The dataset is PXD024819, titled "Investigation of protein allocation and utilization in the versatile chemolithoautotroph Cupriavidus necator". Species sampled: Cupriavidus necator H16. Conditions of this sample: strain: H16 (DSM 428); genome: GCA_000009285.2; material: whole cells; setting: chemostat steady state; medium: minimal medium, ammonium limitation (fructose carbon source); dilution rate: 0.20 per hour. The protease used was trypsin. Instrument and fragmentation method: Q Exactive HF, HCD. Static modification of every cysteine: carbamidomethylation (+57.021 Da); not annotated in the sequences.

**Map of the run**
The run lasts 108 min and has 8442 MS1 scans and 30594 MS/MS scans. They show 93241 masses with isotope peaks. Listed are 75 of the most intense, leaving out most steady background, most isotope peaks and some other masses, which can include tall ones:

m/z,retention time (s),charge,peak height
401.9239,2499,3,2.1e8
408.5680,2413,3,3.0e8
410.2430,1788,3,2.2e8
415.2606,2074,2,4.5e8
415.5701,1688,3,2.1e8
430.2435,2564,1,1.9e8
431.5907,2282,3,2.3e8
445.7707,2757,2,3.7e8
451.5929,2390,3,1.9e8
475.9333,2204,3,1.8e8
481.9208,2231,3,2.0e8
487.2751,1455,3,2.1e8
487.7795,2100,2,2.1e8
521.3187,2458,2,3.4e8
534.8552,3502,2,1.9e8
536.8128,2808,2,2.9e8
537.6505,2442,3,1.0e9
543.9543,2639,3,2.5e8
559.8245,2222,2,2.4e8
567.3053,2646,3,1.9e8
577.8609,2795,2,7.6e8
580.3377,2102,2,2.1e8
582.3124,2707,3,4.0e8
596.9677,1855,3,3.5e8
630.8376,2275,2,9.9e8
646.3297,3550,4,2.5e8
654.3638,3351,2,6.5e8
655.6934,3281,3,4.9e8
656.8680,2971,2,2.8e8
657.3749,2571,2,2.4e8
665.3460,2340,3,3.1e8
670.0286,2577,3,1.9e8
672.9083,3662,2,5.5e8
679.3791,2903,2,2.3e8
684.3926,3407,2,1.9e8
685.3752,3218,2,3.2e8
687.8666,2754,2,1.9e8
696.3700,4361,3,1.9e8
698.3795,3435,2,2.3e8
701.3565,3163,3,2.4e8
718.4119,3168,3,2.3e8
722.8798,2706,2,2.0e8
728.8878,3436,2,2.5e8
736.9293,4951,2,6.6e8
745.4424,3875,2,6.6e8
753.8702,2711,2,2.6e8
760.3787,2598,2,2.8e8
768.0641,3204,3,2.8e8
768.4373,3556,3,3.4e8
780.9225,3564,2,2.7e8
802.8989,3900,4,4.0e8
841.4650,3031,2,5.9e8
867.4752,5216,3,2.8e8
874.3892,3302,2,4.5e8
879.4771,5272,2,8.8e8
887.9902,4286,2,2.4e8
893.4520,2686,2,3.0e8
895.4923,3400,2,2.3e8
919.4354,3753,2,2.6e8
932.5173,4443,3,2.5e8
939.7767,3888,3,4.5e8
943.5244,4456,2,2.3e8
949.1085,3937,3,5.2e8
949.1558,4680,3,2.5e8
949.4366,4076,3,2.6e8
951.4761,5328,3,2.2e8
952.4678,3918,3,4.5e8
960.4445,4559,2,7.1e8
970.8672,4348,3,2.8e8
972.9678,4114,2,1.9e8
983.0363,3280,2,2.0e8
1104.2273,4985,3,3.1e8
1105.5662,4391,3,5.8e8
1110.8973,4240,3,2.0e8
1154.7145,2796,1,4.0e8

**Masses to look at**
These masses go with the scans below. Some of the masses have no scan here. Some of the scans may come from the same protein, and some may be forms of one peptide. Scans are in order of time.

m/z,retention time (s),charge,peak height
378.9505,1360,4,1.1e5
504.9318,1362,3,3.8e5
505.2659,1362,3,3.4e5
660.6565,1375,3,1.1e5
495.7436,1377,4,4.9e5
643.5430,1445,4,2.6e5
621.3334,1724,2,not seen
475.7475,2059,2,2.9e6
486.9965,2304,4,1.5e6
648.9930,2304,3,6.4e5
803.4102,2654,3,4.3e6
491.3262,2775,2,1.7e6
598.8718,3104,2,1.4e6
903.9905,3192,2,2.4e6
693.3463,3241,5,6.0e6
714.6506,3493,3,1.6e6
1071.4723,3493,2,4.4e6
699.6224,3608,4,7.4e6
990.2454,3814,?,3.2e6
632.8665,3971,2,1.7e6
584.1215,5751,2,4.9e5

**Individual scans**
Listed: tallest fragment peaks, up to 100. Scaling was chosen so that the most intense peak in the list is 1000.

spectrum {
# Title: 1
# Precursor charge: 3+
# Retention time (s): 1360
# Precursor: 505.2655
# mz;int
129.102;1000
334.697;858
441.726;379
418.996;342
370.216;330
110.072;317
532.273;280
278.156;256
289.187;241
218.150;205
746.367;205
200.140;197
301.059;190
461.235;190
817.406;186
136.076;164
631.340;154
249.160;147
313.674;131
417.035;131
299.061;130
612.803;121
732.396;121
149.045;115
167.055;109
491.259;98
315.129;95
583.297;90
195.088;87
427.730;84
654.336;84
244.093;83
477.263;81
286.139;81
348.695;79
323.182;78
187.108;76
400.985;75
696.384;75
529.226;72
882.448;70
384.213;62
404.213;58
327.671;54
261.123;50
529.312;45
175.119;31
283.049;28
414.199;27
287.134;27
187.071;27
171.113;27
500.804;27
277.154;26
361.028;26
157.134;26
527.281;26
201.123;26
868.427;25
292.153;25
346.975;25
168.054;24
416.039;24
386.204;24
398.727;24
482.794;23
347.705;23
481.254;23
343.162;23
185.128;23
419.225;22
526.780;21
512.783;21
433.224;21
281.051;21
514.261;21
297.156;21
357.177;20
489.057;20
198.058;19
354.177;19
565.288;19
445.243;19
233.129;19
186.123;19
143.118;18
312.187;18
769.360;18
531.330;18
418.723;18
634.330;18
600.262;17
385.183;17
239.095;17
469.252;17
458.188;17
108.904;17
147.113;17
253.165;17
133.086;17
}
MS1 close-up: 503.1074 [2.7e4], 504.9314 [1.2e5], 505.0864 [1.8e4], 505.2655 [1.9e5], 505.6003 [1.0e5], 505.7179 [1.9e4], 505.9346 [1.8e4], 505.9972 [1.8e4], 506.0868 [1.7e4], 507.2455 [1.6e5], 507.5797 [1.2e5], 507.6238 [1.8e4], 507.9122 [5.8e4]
Likeliest peptide: HGKPYIADVAGDAKA with an M+1 precursor
Est. probability: 99%
Fragment assignments:
y2+ +KA: 218.150
y3+ +A: 289.187
y4+ +D: 404.213
y5+ +G: 461.235
y6+ +A: 532.273
y7+ +V: 631.340
y8+ +D: 746.367
y9+ +A: 817.406
b2+ +HG: 195.088
b3+ +K: 323.182
b5+ +PY: 583.297
b5++: 292.153
b6+ +I: 696.384
b6++: 348.695
b7++ +A: 384.213
b8+ +D: 882.448
b8++: 441.726
b9++ +V: 491.259
b10++ +A: 526.780
b12++ +GD: 612.803
y2-H2O+: 200.140
y2-NH3+: 201.123
y4-H2O+: 386.204
y6-H2O+: 514.261
b5-H2O+: 565.288
internal-AGD: 244.093
internal-ADV: 286.139
internal-AGDA: 315.129
internal-DVAG: 343.162
internal-ADVA: 357.177
internal-PYIA: 445.243
imm(H): 110.072
imm(Y): 136.076
b10++ iso1: 527.281

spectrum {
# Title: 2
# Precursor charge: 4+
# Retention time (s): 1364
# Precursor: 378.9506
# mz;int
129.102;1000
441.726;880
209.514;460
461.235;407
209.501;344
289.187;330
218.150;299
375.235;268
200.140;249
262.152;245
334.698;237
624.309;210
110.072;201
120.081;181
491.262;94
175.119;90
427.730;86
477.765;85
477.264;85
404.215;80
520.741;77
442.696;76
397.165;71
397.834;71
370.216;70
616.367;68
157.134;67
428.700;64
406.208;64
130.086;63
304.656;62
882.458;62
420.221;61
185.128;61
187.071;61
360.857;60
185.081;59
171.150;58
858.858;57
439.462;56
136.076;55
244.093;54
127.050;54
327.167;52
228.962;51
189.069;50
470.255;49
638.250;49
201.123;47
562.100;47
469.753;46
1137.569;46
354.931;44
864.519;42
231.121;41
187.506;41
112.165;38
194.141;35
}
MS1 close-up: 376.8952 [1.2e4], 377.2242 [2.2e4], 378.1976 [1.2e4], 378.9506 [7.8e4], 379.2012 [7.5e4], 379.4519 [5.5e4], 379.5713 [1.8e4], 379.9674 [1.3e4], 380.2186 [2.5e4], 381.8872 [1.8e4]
Likeliest peptide: HGKPYIADVAGDAKA
Est. probability: 90%
Fragment assignments:
y2+ +KA: 218.150
y3+ +A: 289.187
y4+ +D: 404.215
y5+ +G: 461.235
y5++: 231.121
b8++: 441.726
b9++ +V: 491.262
y2-H2O+: 200.140
y2-NH3+: 201.123
internal-AGD: 244.093
imm(H): 110.072
imm(Y): 136.076

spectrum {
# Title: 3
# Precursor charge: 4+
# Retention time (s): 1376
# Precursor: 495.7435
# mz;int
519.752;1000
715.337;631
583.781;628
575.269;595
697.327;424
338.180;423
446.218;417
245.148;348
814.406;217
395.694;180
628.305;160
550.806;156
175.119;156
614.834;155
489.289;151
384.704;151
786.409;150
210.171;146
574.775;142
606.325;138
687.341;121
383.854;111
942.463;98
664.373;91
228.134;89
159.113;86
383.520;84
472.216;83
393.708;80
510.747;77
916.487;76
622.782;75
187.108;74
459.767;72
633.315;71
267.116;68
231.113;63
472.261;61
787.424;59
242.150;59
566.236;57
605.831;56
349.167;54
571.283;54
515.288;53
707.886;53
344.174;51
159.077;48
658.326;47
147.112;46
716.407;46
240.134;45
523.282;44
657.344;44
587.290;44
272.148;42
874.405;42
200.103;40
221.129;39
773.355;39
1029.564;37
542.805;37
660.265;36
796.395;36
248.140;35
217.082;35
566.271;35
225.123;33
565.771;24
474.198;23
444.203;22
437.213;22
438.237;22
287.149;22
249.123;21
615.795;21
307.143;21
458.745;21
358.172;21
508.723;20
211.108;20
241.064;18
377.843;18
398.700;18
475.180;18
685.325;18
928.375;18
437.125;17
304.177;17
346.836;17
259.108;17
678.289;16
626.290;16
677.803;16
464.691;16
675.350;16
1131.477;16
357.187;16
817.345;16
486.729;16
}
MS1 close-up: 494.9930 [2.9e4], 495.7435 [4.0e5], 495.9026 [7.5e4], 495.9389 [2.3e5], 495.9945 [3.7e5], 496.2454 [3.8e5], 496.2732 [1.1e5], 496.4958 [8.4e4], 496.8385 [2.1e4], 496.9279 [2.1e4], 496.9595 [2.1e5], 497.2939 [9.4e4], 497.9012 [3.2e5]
Likeliest peptide: AERDVGSVQFTDADGTRR
Est. probability: 99%
Fragment assignments:
y1+ +R: 175.119
y4+ +GTR: 489.289
y4++: 245.148
y6+ +AD: 675.350
y6++: 338.180
y7++ +D: 395.694
y8++ +T: 446.218
y9++ +F: 519.752
y9+++: 346.836
y10++ +Q: 583.781
y11++ +V: 633.315
b3+ +AER: 357.187
b4+ +D: 472.216
b5+ +V: 571.283
b6+ +G: 628.305
b7+ +S: 715.337
b7++: 358.172
b8+ +V: 814.406
b9+ +Q: 942.463
y4-NH3+: 472.261
y5-NH3+: 587.290
y6-H2O+: 657.344
y6-NH3+: 658.326
y7-NH3+: 773.355
y8-NH3+: 874.405
y8-H2O++: 437.213
y9-H2O++: 510.747
y10-H2O++: 574.775
y10-NH3++: 575.269
b7-H2O+: 697.327
b7-H2O++: 349.167
b8-H2O+: 796.395
b8-H2O++: 398.700
a7+: 687.341
a8+: 786.409
internal-GT: 159.077
internal-SV-CO: 159.113
internal-SV: 187.108
internal-TD: 217.082
internal-FT-CO: 221.129
internal-VQ: 228.134
internal-FT-H2O: 231.113
internal-FT: 249.123

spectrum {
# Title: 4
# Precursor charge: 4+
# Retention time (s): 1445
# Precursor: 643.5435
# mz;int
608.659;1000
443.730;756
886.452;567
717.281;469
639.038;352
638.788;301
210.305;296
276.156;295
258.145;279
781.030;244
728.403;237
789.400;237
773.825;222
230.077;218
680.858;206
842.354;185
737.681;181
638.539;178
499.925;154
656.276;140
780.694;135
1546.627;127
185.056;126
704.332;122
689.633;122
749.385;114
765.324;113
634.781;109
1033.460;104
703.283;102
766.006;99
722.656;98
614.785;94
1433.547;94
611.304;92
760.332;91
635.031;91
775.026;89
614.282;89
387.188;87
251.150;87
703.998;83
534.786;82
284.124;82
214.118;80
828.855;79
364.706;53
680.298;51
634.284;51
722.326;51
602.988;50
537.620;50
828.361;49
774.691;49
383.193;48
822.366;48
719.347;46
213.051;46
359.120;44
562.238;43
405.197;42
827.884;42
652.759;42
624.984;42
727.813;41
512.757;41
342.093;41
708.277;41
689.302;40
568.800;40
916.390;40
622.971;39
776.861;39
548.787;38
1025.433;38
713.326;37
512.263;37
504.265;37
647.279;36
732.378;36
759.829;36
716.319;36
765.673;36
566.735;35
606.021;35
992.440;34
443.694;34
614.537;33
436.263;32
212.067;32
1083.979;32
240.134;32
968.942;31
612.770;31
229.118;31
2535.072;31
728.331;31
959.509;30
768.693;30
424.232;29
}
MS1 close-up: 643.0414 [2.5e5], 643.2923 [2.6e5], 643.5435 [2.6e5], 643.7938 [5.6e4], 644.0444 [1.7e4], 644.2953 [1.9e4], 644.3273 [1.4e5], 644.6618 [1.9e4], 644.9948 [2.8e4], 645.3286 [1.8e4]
Likeliest peptide: DNETYRHTDDGEIHPGEVVEEK with an M+2 precursor
Est. probability: 99%
Fragment assignments:
y2+ +EK: 276.156
y3+ +E: 405.197
y4+ +V: 504.265
y6+ +EV: 732.378
y7+ +G: 789.400
y8+ +P: 886.452
y8++: 443.730
y9++ +H: 512.263
y10++ +I: 568.800
y13++ +DGE: 719.347
y14++ +D: 776.861
y18+++: 703.998
y19+++ +T: 737.681
y20+++ +E: 780.694
y21++++ +N: 614.282
b2+ +DN: 230.077
b3+ +E: 359.120
b7+: 916.390
b9++ +TD: 566.735
b11++ +DG: 652.759
b12+ +E: 1433.547
b12++: 717.281
b13+ +I: 1546.627
b13++: 773.825
b14++ +H: 842.354
b17+++ +PGE: 656.276
b18+++ +V: 689.302
b19+++ +V: 722.326
y2-H2O+: 258.145
y3-H2O+: 387.188
b2-H2O+: 212.067
b2-NH3+: 213.051
b3-NH3+: 342.093
b12-H2O++: 708.277
prec-H2O++++: 638.539
prec-NH3++++: 638.788
internal-EV: 229.118
internal-IH: 251.150
internal-PGE: 284.124
internal-PGEV: 383.193
internal-PGEVVE: 611.304
y21++++ iso1: 614.537
y21++++ iso2: 614.785
prec-NH3++++ iso1: 639.038
b18+++ iso1: 689.633
y18+++ iso1: 704.332
b19+++ iso1: 722.656
y20+++ iso1: 781.030

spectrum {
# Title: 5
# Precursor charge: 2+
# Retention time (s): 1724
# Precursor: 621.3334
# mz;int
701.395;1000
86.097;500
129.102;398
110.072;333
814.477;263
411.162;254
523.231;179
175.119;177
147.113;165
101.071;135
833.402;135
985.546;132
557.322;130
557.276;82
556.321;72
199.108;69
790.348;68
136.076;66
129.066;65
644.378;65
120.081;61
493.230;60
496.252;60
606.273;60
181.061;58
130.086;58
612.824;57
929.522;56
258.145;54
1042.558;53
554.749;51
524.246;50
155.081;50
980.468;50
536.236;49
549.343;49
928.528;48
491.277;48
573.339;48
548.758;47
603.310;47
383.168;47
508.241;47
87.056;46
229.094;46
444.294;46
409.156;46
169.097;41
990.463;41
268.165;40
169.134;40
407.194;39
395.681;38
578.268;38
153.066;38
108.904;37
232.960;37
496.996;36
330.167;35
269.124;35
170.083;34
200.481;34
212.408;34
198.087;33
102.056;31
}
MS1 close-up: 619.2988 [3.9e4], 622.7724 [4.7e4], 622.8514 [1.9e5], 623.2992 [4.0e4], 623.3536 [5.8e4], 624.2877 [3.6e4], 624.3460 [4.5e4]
Likeliest peptide: AGAGGNIGAEVVAR
Est. probability: 99%
Fragment assignments:
y1+ +R: 175.119
y4+ +VVA: 444.294
y5+ +E: 573.339
y6+ +A: 644.378
y7+ +G: 701.395
y8+ +I: 814.477
y9+ +N: 928.528
y10+ +G: 985.546
y11+ +G: 1042.558
b2+ +AG: 129.066
b6-NH3+: 411.162
b7-NH3+: 524.246
a2+: 101.071
prec-NH3++: 612.824
internal-GGN: 229.094
imm(L/I): 86.097
imm(N): 87.056
imm(E): 102.056

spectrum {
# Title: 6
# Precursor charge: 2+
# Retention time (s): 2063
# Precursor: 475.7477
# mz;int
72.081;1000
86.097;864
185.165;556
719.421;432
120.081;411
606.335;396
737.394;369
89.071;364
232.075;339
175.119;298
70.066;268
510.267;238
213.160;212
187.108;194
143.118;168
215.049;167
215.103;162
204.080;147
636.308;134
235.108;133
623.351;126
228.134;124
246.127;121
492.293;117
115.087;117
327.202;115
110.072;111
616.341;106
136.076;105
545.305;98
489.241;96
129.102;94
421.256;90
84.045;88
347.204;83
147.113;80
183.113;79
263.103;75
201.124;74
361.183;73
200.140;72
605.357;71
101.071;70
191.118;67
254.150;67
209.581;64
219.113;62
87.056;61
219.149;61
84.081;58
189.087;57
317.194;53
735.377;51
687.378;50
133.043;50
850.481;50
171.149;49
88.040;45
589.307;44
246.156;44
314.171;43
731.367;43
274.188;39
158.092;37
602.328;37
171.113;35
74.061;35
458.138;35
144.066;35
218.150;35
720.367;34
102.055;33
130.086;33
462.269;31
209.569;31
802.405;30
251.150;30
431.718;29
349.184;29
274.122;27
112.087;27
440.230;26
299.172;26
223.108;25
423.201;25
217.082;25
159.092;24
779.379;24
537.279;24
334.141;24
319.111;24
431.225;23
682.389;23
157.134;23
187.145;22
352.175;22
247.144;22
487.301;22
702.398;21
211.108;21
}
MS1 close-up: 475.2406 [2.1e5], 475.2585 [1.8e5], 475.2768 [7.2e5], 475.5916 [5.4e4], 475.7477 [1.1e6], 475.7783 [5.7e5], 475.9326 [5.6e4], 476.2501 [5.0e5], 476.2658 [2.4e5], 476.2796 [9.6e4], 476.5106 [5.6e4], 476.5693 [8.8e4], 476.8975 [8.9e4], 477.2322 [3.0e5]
Likeliest peptide: ACLNAFVR
Est. probability: 99%
Fragment assignments:
y1+ +R: 175.119
y2+ +V: 274.188
y3+ +F: 421.256
y4+ +A: 492.293
y5+ +N: 606.335
y6+ +L: 719.421
y7++ +C: 440.230
b2+ +AC: 232.075
y1-NH3+: 158.092
y5-NH3+: 589.307
y6-NH3+: 702.398
y7-NH3++: 431.718
a2+: 204.080
internal-LNA: 299.172
imm(V): 72.081
imm(L/I): 86.097
imm(N): 87.056
imm(R-NH3): 112.087
imm(F): 120.081
imm(C(cam)): 133.043
Probable second peptide in the scan: VLNLYTAR (2+, m/z 475.28): b2+ 213.160, y2+ 246.156, b3+ 327.202, y3+ 347.204, y4+ 510.267, y5+ 623.351, y6+ 737.394, y7+ 850.481

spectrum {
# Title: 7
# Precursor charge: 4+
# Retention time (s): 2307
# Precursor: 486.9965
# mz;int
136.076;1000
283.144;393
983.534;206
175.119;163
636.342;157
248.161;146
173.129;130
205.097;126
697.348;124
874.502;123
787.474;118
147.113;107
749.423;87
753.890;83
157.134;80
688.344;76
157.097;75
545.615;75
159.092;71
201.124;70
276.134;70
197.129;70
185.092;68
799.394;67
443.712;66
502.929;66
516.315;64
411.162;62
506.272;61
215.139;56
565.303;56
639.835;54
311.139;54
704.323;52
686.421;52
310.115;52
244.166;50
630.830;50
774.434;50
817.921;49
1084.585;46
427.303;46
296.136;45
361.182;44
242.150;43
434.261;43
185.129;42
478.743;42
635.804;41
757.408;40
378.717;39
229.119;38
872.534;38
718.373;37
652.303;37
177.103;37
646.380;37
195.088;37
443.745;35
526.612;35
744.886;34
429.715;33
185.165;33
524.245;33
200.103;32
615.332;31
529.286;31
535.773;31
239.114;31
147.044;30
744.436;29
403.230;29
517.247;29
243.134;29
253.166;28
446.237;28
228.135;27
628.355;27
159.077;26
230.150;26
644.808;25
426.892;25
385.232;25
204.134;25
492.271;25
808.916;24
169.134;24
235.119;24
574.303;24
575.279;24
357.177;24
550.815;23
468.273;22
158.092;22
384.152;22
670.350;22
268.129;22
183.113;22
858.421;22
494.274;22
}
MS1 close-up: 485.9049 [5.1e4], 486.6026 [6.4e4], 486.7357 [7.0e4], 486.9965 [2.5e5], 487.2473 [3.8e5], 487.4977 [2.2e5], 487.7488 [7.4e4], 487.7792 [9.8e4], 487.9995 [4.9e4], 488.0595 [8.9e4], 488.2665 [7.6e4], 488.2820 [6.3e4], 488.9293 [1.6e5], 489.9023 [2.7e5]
Likeliest peptide: YFGALDGHTPHIAMSVTK
Est. probability: 99%
Fragment assignments:
y1+ +K: 147.113
y2+ +T: 248.161
y4+ +SV: 434.261
y5+ +M: 565.303
y6+ +A: 636.342
y7+ +I: 749.423
y8++ +H: 443.745
y9+ +P: 983.534
y9++: 492.271
y10+ +T: 1084.585
y12++ +GH: 639.835
y12+++: 426.892
y13++ +D: 697.348
y14++ +L: 753.890
y14+++: 502.929
y15+++ +A: 526.612
y16++ +G: 817.921
y16+++: 545.615
b2+ +YF: 311.139
y2-H2O+: 230.150
y12-H2O++: 630.830
y13-H2O++: 688.344
y14-H2O++: 744.886
y16-H2O++: 808.916
a2+: 283.144
internal-AL-CO: 157.134
internal-VT-CO: 173.129
internal-FG-CO: 177.103
internal-VT-H2O: 183.113
internal-AL: 185.129
internal-GH: 195.088
internal-VT: 201.124
internal-FG: 205.097
internal-LD: 229.119
internal-PH: 235.119
internal-HT: 239.114
internal-GAL: 242.150
internal-FGA: 276.134
internal-GHT: 296.136
internal-DGH: 310.115
internal-GALD: 357.177
internal-DGHT: 411.162
imm(Y): 136.076

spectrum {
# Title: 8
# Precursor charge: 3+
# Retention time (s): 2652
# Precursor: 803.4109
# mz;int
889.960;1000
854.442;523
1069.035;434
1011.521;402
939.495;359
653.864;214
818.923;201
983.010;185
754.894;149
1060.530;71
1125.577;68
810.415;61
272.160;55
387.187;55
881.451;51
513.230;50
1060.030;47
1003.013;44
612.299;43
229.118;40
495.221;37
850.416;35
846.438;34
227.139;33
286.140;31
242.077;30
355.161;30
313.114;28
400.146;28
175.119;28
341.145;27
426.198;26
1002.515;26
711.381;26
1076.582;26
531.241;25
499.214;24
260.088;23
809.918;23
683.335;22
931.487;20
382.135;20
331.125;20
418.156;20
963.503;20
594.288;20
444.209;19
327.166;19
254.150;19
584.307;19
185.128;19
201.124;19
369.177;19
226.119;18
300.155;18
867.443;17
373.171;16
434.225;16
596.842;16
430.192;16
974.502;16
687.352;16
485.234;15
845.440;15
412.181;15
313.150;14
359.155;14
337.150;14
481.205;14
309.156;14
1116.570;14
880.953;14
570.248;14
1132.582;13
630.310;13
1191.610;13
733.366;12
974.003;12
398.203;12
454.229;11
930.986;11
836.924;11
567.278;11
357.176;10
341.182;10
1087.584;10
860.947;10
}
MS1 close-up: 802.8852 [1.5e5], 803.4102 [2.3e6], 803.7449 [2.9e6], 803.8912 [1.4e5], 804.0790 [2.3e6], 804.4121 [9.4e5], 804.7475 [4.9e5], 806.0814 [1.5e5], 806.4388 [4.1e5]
Likeliest peptide: SALDGSVAAQSDNVLIYATSNRR
Est. probability: 99%
Fragment assignments:
y1+ +R: 175.119
y7+: 867.443
y7++: 434.225
y10++ +VLI: 596.842
y11++ +N: 653.864
y12++ +D: 711.381
y13++ +S: 754.894
y14++ +Q: 818.923
y15++ +A: 854.442
y16++ +A: 889.960
y17++ +V: 939.495
y18++ +S: 983.010
y19++ +G: 1011.521
y20++ +D: 1069.035
y21++ +L: 1125.577
b3+ +SAL: 272.160
b4+ +D: 387.187
b5+ +G: 444.209
b6+ +S: 531.241
b7+ +V: 630.310
y6-NH3+: 687.352
y7-NH3+: 850.416
y8-NH3+: 963.503
y9-NH3+: 1076.582
y14-H2O++: 809.918
y14-NH3++: 810.415
y15-H2O++: 845.440
y16-H2O++: 880.953
y16-NH3++: 881.451
y17-NH3++: 930.986
y18-H2O++: 974.003
y18-NH3++: 974.502
y19-H2O++: 1002.515
y19-NH3++: 1003.013
y20-H2O++: 1060.030
y20-NH3++: 1060.530
y21-H2O++: 1116.570
b3-H2O+: 254.150
b4-H2O+: 369.177
b5-H2O+: 426.198
b6-H2O+: 513.230
b7-H2O+: 612.299
b8-H2O+: 683.335
internal-AL: 185.128
internal-LD-CO: 201.124
internal-LD: 229.118
internal-DGS-H2O: 242.077
internal-DGS: 260.088
internal-LDG: 286.140
internal-ALD: 300.155
internal-QSD-H2O: 313.114
internal-QSD: 331.125
internal-ALDG: 357.176
internal-DGSV: 359.155
internal-LDGS: 373.171
y17-NH3++ iso1: 931.487

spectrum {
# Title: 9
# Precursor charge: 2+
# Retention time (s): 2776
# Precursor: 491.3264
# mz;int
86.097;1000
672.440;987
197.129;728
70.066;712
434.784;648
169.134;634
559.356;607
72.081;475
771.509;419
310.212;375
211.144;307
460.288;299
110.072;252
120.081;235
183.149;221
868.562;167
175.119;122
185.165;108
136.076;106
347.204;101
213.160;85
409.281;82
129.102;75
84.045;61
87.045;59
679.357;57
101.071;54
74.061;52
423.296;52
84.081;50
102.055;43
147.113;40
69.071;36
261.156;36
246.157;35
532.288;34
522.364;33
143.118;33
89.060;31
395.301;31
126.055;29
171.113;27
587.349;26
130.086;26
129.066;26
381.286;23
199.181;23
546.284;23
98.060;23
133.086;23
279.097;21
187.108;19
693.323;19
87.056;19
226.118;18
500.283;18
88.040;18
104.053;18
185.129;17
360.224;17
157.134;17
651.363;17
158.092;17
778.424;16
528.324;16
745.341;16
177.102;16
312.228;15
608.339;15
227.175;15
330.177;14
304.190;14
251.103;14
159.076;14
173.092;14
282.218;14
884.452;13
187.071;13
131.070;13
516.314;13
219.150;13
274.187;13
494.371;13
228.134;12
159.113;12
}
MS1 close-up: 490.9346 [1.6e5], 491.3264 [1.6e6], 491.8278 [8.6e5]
Likeliest peptide: IPVIVLTAR
Est. probability: 99%
Fragment assignments:
y1+ +R: 175.119
y2+ +A: 246.157
y3+ +T: 347.204
y4+ +L: 460.288
y5+ +V: 559.356
y6+ +I: 672.440
y7+ +V: 771.509
y8+ +P: 868.562
y8++: 434.784
b2+ +IP: 211.144
b3+ +V: 310.212
b4+ +I: 423.296
b5+ +V: 522.364
y1-NH3+: 158.092
y3-NH3+: 330.177
a2+: 183.149
a3+: 282.218
a4+: 395.301
a5+: 494.371
internal-PV-CO: 169.134
internal-TA: 173.092
internal-VI-CO: 185.165
internal-PV: 197.129
internal-VI: 213.160
internal-VIV: 312.228
internal-PVIV: 409.281
imm(P): 70.066
imm(V): 72.081
imm(T): 74.061
imm(L/I): 86.097

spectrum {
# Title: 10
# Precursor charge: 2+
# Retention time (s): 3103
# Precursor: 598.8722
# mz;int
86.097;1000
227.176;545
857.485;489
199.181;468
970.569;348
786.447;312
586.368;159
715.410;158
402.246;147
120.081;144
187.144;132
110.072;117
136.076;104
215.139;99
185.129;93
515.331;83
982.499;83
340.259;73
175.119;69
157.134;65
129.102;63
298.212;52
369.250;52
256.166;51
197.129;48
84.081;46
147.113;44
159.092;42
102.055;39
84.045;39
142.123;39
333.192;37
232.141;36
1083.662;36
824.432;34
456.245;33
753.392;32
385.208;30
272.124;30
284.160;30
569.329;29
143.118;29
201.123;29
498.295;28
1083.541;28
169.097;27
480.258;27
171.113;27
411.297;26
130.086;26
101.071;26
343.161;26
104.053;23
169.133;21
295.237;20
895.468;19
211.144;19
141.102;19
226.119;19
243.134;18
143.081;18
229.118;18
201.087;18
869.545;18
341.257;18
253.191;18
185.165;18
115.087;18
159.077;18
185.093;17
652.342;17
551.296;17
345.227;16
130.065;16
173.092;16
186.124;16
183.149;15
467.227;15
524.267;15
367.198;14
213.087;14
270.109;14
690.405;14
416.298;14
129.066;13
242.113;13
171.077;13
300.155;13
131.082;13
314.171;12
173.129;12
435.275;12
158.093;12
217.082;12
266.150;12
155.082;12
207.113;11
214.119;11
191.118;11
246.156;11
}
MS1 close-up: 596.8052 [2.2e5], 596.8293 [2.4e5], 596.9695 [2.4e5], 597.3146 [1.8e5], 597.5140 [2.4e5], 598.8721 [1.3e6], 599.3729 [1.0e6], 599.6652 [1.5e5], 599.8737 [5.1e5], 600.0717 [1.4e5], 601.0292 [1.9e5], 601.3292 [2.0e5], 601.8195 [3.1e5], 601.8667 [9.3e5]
Likeliest peptide: ILIAAEAIGLGR
Est. probability: 99%
Fragment assignments:
y1+ +R: 175.119
y2+ +G: 232.141
y3+ +L: 345.227
y4+ +G: 402.246
y5+ +I: 515.331
y6+ +A: 586.368
y7+ +E: 715.410
y8+ +A: 786.447
y9+ +A: 857.485
y10+ +I: 970.569
y11+ +L: 1083.662
b2+ +IL: 227.176
b3+ +I: 340.259
b4+ +A: 411.297
y1-NH3+: 158.093
a2+: 199.181
internal-AA-CO: 115.087
internal-AA: 143.081
internal-IG-CO: 143.118
internal-IA-CO: 157.134
internal-IG: 171.113
internal-AE-CO: 173.092
internal-IA: 185.129
internal-AE: 201.087
internal-IAA: 256.166
internal-AAE: 272.124
internal-LIA: 298.212
internal-EAI: 314.171
internal-AAEA: 343.161
internal-LIAA: 369.250
internal-IAAE: 385.208
imm(E-H2O): 84.045
imm(L/I): 86.097
imm(E): 102.055

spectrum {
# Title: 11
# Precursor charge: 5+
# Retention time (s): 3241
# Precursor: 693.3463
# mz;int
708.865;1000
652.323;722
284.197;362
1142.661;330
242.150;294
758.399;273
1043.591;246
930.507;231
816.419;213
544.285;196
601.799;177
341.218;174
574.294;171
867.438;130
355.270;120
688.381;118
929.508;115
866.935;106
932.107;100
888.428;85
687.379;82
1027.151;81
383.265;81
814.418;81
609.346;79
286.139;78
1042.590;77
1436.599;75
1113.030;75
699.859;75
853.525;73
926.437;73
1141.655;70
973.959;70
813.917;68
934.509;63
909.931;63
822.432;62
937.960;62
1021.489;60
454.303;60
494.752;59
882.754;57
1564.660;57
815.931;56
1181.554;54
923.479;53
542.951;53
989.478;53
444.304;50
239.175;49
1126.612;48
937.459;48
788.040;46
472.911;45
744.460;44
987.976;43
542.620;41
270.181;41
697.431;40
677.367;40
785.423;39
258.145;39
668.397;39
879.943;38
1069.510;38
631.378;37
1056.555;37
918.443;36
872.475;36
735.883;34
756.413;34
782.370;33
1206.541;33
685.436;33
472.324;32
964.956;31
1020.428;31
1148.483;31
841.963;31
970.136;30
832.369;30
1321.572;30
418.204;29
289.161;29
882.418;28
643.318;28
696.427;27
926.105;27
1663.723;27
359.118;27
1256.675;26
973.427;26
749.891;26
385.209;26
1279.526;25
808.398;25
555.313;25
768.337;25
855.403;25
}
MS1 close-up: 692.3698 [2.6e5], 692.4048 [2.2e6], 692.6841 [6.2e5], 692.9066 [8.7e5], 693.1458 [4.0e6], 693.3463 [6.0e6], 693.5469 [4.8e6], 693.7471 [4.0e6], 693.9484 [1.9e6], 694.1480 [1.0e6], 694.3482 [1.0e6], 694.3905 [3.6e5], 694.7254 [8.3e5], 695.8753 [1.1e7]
Likeliest peptide: no peptide assigned
Several fragments fit a peptide of similar m/z: LQVLLELGVEGGR (2+, m/z 691.90): b2+ 242.150, y3+ 289.161, b3+ 341.218, y4+ 418.204, b4+ 454.303, y6+ 574.294, y7+ 687.379, b6+ 696.427, y8+ 816.419, y9+ 929.508, y10+ 1042.590, y11+ 1141.655

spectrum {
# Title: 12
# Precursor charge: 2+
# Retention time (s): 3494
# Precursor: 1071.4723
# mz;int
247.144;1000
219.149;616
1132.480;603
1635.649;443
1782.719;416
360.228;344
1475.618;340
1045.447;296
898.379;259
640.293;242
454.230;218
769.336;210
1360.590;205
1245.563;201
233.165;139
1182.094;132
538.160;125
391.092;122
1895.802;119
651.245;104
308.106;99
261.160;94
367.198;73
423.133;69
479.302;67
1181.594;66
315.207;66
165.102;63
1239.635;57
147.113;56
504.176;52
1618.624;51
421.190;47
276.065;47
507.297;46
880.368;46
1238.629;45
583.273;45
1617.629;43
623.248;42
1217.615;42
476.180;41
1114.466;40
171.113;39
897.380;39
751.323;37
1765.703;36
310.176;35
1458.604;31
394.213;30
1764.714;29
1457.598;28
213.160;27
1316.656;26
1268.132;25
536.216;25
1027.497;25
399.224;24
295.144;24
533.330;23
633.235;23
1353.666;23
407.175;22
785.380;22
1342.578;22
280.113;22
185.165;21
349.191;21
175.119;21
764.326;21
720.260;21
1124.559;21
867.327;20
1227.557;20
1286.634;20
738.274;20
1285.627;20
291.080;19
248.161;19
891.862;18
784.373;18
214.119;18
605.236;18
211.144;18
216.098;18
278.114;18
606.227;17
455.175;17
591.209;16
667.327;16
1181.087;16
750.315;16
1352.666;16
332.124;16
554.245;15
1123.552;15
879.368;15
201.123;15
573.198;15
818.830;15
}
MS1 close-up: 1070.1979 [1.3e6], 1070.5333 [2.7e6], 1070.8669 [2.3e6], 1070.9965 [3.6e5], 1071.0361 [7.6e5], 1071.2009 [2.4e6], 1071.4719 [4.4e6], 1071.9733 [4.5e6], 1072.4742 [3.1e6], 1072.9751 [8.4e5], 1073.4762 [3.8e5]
Likeliest peptide: FVIFCDDLSFEEGESGYK
Est. probability: 99%
Fragment assignments:
y1+ +K: 147.113
y2+ +Y: 310.176
y3+ +G: 367.198
y4+ +S: 454.230
y5+ +E: 583.273
y6+ +G: 640.293
y7+ +E: 769.336
y8+ +E: 898.379
y9+ +F: 1045.447
y10+ +S: 1132.480
y11+ +L: 1245.563
y12+ +D: 1360.590
y13+ +D: 1475.618
y14+ +C: 1635.649
y15+ +F: 1782.719
y15++: 891.862
y16+ +I: 1895.802
b2+ +FV: 247.144
b3+ +I: 360.228
b4+ +F: 507.297
b5+ +C: 667.327
b7+ +DD: 897.380
y7-H2O+: 751.323
y8-H2O+: 880.368
y10-H2O+: 1114.466
y11-H2O+: 1227.557
y12-H2O+: 1342.578
y13-H2O+: 1457.598
y14-H2O+: 1617.629
y14-NH3+: 1618.624
y15-H2O+: 1764.714
y15-NH3+: 1765.703
b7-H2O+: 879.368
a2+: 219.149
a4+: 479.302
internal-VI-CO: 185.165
internal-LS: 201.123
internal-VI: 213.160
internal-IF-CO: 233.165
internal-IF: 261.160
internal-CD: 276.065
internal-FC-CO: 280.113
internal-FC: 308.106
internal-CDD: 391.092
internal-IFC: 421.190
internal-FCD: 423.133
internal-CDDL: 504.176
internal-IFCD: 536.216
internal-FCDD: 538.160
y13-H2O+ iso1: 1458.604
Probable second peptide in the scan: GILDYNTAPLVSVDFNHNPASSTFDATLTK (3+, m/z 1070.20): b2+ 171.113, y2+ 248.161, b4+ 399.224, y5+ 533.330, y12+ 1238.629, y13+ 1352.666

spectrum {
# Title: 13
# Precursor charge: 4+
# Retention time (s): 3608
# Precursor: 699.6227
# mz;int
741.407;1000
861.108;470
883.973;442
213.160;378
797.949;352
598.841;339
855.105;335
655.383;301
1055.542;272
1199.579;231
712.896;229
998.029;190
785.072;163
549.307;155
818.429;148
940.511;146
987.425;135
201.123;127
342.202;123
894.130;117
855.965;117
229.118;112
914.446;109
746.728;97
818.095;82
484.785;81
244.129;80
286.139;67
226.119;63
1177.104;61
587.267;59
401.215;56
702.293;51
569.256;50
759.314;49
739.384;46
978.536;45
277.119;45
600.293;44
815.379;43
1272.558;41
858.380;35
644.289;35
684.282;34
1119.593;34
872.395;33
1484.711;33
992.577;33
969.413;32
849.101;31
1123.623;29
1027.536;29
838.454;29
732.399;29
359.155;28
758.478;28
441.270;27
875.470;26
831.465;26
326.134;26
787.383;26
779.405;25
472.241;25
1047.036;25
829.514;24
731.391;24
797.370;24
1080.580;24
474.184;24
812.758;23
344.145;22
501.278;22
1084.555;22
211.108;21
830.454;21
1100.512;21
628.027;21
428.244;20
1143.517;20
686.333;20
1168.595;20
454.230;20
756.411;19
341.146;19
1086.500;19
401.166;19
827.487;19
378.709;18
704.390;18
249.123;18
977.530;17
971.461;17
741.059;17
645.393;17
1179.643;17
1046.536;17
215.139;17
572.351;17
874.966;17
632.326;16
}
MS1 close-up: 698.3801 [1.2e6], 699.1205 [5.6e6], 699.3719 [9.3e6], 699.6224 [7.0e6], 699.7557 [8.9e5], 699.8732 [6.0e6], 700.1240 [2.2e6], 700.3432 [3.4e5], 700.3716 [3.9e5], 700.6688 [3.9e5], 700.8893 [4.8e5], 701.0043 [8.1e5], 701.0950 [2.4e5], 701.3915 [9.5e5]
Likeliest peptide: LVEVDKDDLGDLGDIVELVAQRPER with an M+2 precursor
Est. probability: 99%
Fragment assignments:
y3+ +PER: 401.215
y6+ +AQR: 756.411
y6++: 378.709
y7++ +V: 428.244
y8++ +L: 484.785
y9++ +E: 549.307
y10++ +V: 598.841
y11++ +I: 655.383
y12++ +D: 712.896
y13++ +G: 741.407
y14++ +L: 797.949
y16++ +GD: 883.973
y17++ +L: 940.511
y18++ +D: 998.029
y19++ +D: 1055.542
y20++ +K: 1119.593
y20+++: 746.728
y21++ +D: 1177.104
y21+++: 785.072
y22+++ +V: 818.095
y23+++ +E: 861.108
y24+++ +V: 894.130
b2+ +LV: 213.160
b3+ +E: 342.202
b4+ +V: 441.270
b8+: 914.446
b9+ +L: 1027.536
b10+ +G: 1084.555
b11+ +D: 1199.579
b11++: 600.293
b14+ +LGD: 1484.711
y6-NH3+: 739.384
y7-NH3+: 838.454
y9-NH3+: 1080.580
y10-NH3+: 1179.643
y13-H2O++: 732.399
y16-H2O++: 874.966
y19-NH3++: 1047.036
y21-NH3++: 1168.595
b20-NH3++: 1046.536
internal-VE-CO: 201.123
internal-VE-H2O: 211.108
internal-VE: 229.118
internal-DK: 244.129
internal-DLG: 286.139
internal-EVD-H2O: 326.134
internal-EVD: 344.145
internal-DKD: 359.155
internal-DDLG: 401.166
internal-EVDK: 472.241
internal-DKDD: 474.184
y22+++ iso1: 818.429
y16-H2O++ iso1: 875.470

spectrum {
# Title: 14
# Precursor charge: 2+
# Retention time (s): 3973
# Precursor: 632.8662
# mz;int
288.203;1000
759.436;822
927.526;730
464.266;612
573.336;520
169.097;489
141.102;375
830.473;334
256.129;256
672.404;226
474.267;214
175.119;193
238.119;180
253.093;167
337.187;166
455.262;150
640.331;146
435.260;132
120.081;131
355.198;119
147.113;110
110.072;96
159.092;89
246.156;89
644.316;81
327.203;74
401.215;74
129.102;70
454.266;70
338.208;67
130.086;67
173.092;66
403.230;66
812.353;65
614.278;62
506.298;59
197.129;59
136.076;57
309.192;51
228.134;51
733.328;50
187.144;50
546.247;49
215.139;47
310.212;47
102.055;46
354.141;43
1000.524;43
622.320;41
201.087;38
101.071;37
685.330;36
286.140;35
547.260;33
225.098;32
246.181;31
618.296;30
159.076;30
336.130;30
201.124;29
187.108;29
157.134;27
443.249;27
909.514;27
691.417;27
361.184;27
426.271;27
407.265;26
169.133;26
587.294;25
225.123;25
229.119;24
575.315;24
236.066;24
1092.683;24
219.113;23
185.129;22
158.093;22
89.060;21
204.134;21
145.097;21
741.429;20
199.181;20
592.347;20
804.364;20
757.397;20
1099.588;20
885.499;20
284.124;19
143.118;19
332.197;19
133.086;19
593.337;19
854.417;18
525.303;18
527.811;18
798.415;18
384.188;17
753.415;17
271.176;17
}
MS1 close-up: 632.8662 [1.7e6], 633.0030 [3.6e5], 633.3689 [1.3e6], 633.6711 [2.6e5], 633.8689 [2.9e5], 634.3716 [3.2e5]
Likeliest peptide: [-17.0265]-QIIPASVVADIR
Est. probability: 99%
Fragment assignments:
y1+ +R: 175.119
y2+ +I: 288.203
y3+ +D: 403.230
y4+ +A: 474.267
y5+ +V: 573.336
y6+ +V: 672.404
y7+ +S: 759.436
y8+ +A: 830.473
y9+ +P: 927.526
y9++: 464.266
b2+ +[-17.0265]-QI: 225.123
b3+ +I: 338.208
b4+ +P: 435.260
b5+ +A: 506.298
y1-NH3+: 158.093
y2-NH3+: 271.176
y7-H2O+: 741.429
y9-H2O+: 909.514
y9-H2O++: 455.262
b6-H2O+: 575.315
a2+: 197.129
a3+: 310.212
a4+: 407.265
internal-PA-CO: 141.102
internal-AS: 159.076
internal-PA: 169.097
internal-SV: 187.108
internal-DI-CO: 201.124
internal-DI: 229.119
internal-PAS-H2O: 238.119
internal-PAS: 256.129
internal-VAD: 286.140
internal-PASV: 355.198
internal-PASVV: 454.266
internal-PASVVA: 525.303
imm(Q): 101.071

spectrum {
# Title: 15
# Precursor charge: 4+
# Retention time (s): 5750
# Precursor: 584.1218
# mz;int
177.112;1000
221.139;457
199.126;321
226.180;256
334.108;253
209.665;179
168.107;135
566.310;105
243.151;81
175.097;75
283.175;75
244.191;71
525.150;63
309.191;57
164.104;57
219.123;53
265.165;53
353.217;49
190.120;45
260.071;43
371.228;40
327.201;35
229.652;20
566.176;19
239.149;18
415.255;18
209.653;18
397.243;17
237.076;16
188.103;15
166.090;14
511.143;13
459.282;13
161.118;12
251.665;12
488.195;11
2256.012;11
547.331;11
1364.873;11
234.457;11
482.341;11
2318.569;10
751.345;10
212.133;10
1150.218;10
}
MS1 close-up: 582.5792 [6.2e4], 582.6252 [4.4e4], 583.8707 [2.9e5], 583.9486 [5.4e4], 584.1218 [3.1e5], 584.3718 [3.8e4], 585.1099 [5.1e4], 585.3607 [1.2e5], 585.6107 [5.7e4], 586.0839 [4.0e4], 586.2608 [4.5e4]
Likeliest peptide: unassigned

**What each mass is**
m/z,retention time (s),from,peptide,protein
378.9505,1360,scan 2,HGKPYIADVAGDAKA,ATP-binding protein (Q0K6N5)
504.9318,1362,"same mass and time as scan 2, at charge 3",HGKPYIADVAGDAKA,ATP-binding protein (Q0K6N5)
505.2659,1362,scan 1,HGKPYIADVAGDAKA with an M+1 precursor,ATP-binding protein (Q0K6N5)
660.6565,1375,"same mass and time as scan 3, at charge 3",AERDVGSVQFTDADGTRR,ampC2
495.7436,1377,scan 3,AERDVGSVQFTDADGTRR,ampC2
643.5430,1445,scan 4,DNETYRHTDDGEIHPGEVVEEK with an M+2 precursor,ATP-binding protein (Q0K6N5)
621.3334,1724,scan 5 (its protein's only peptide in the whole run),AGAGGNIGAEVVAR,Probable extra-cytoplasmic solute receptor (Q0K530) (rests on one peptide)
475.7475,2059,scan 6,ACLNAFVR,ATP-binding protein (Q0K6N5)
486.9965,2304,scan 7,YFGALDGHTPHIAMSVTK,ampC2
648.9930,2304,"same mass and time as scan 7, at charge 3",YFGALDGHTPHIAMSVTK,ampC2
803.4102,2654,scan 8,SALDGSVAAQSDNVLIYATSNRR,ATP-binding protein (Q0K6N5)
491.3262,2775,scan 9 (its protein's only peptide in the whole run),IPVIVLTAR,Response regulator (Q0KBQ9) (rests on one peptide)
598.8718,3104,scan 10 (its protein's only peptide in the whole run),ILIAAEAIGLGR,Acyl-CoA dehydrogenase (Q0K8J3) (rests on one peptide)
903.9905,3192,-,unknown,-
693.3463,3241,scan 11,unknown,-
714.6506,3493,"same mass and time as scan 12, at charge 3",FVIFCDDLSFEEGESGYK,ATP-binding protein (Q0K6N5)
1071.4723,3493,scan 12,FVIFCDDLSFEEGESGYK,ATP-binding protein (Q0K6N5)
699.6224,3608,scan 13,LVEVDKDDLGDLGDIVELVAQRPER with an M+2 precursor,ATP-binding protein (Q0K6N5)
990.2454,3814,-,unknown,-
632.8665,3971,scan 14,[-17.0265]-QIIPASVVADIR,ampC2
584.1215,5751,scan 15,unknown,-

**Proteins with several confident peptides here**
- Scans 1, 2, 4, 6, 8, 12 and 13: 6 peptides of ATP-binding protein (H16_A3262, Q0K6N5). These scans cover residues 105-112, 117-159, 163-185, 194-215 and 287-301 of its 301 residues.
- Scans 3, 7 and 14: 3 peptides of Beta-lactamase class C (ampC2, Q0K0W3). These scans cover residues 116-133, 160-177 and 358-369 of its 456 residues.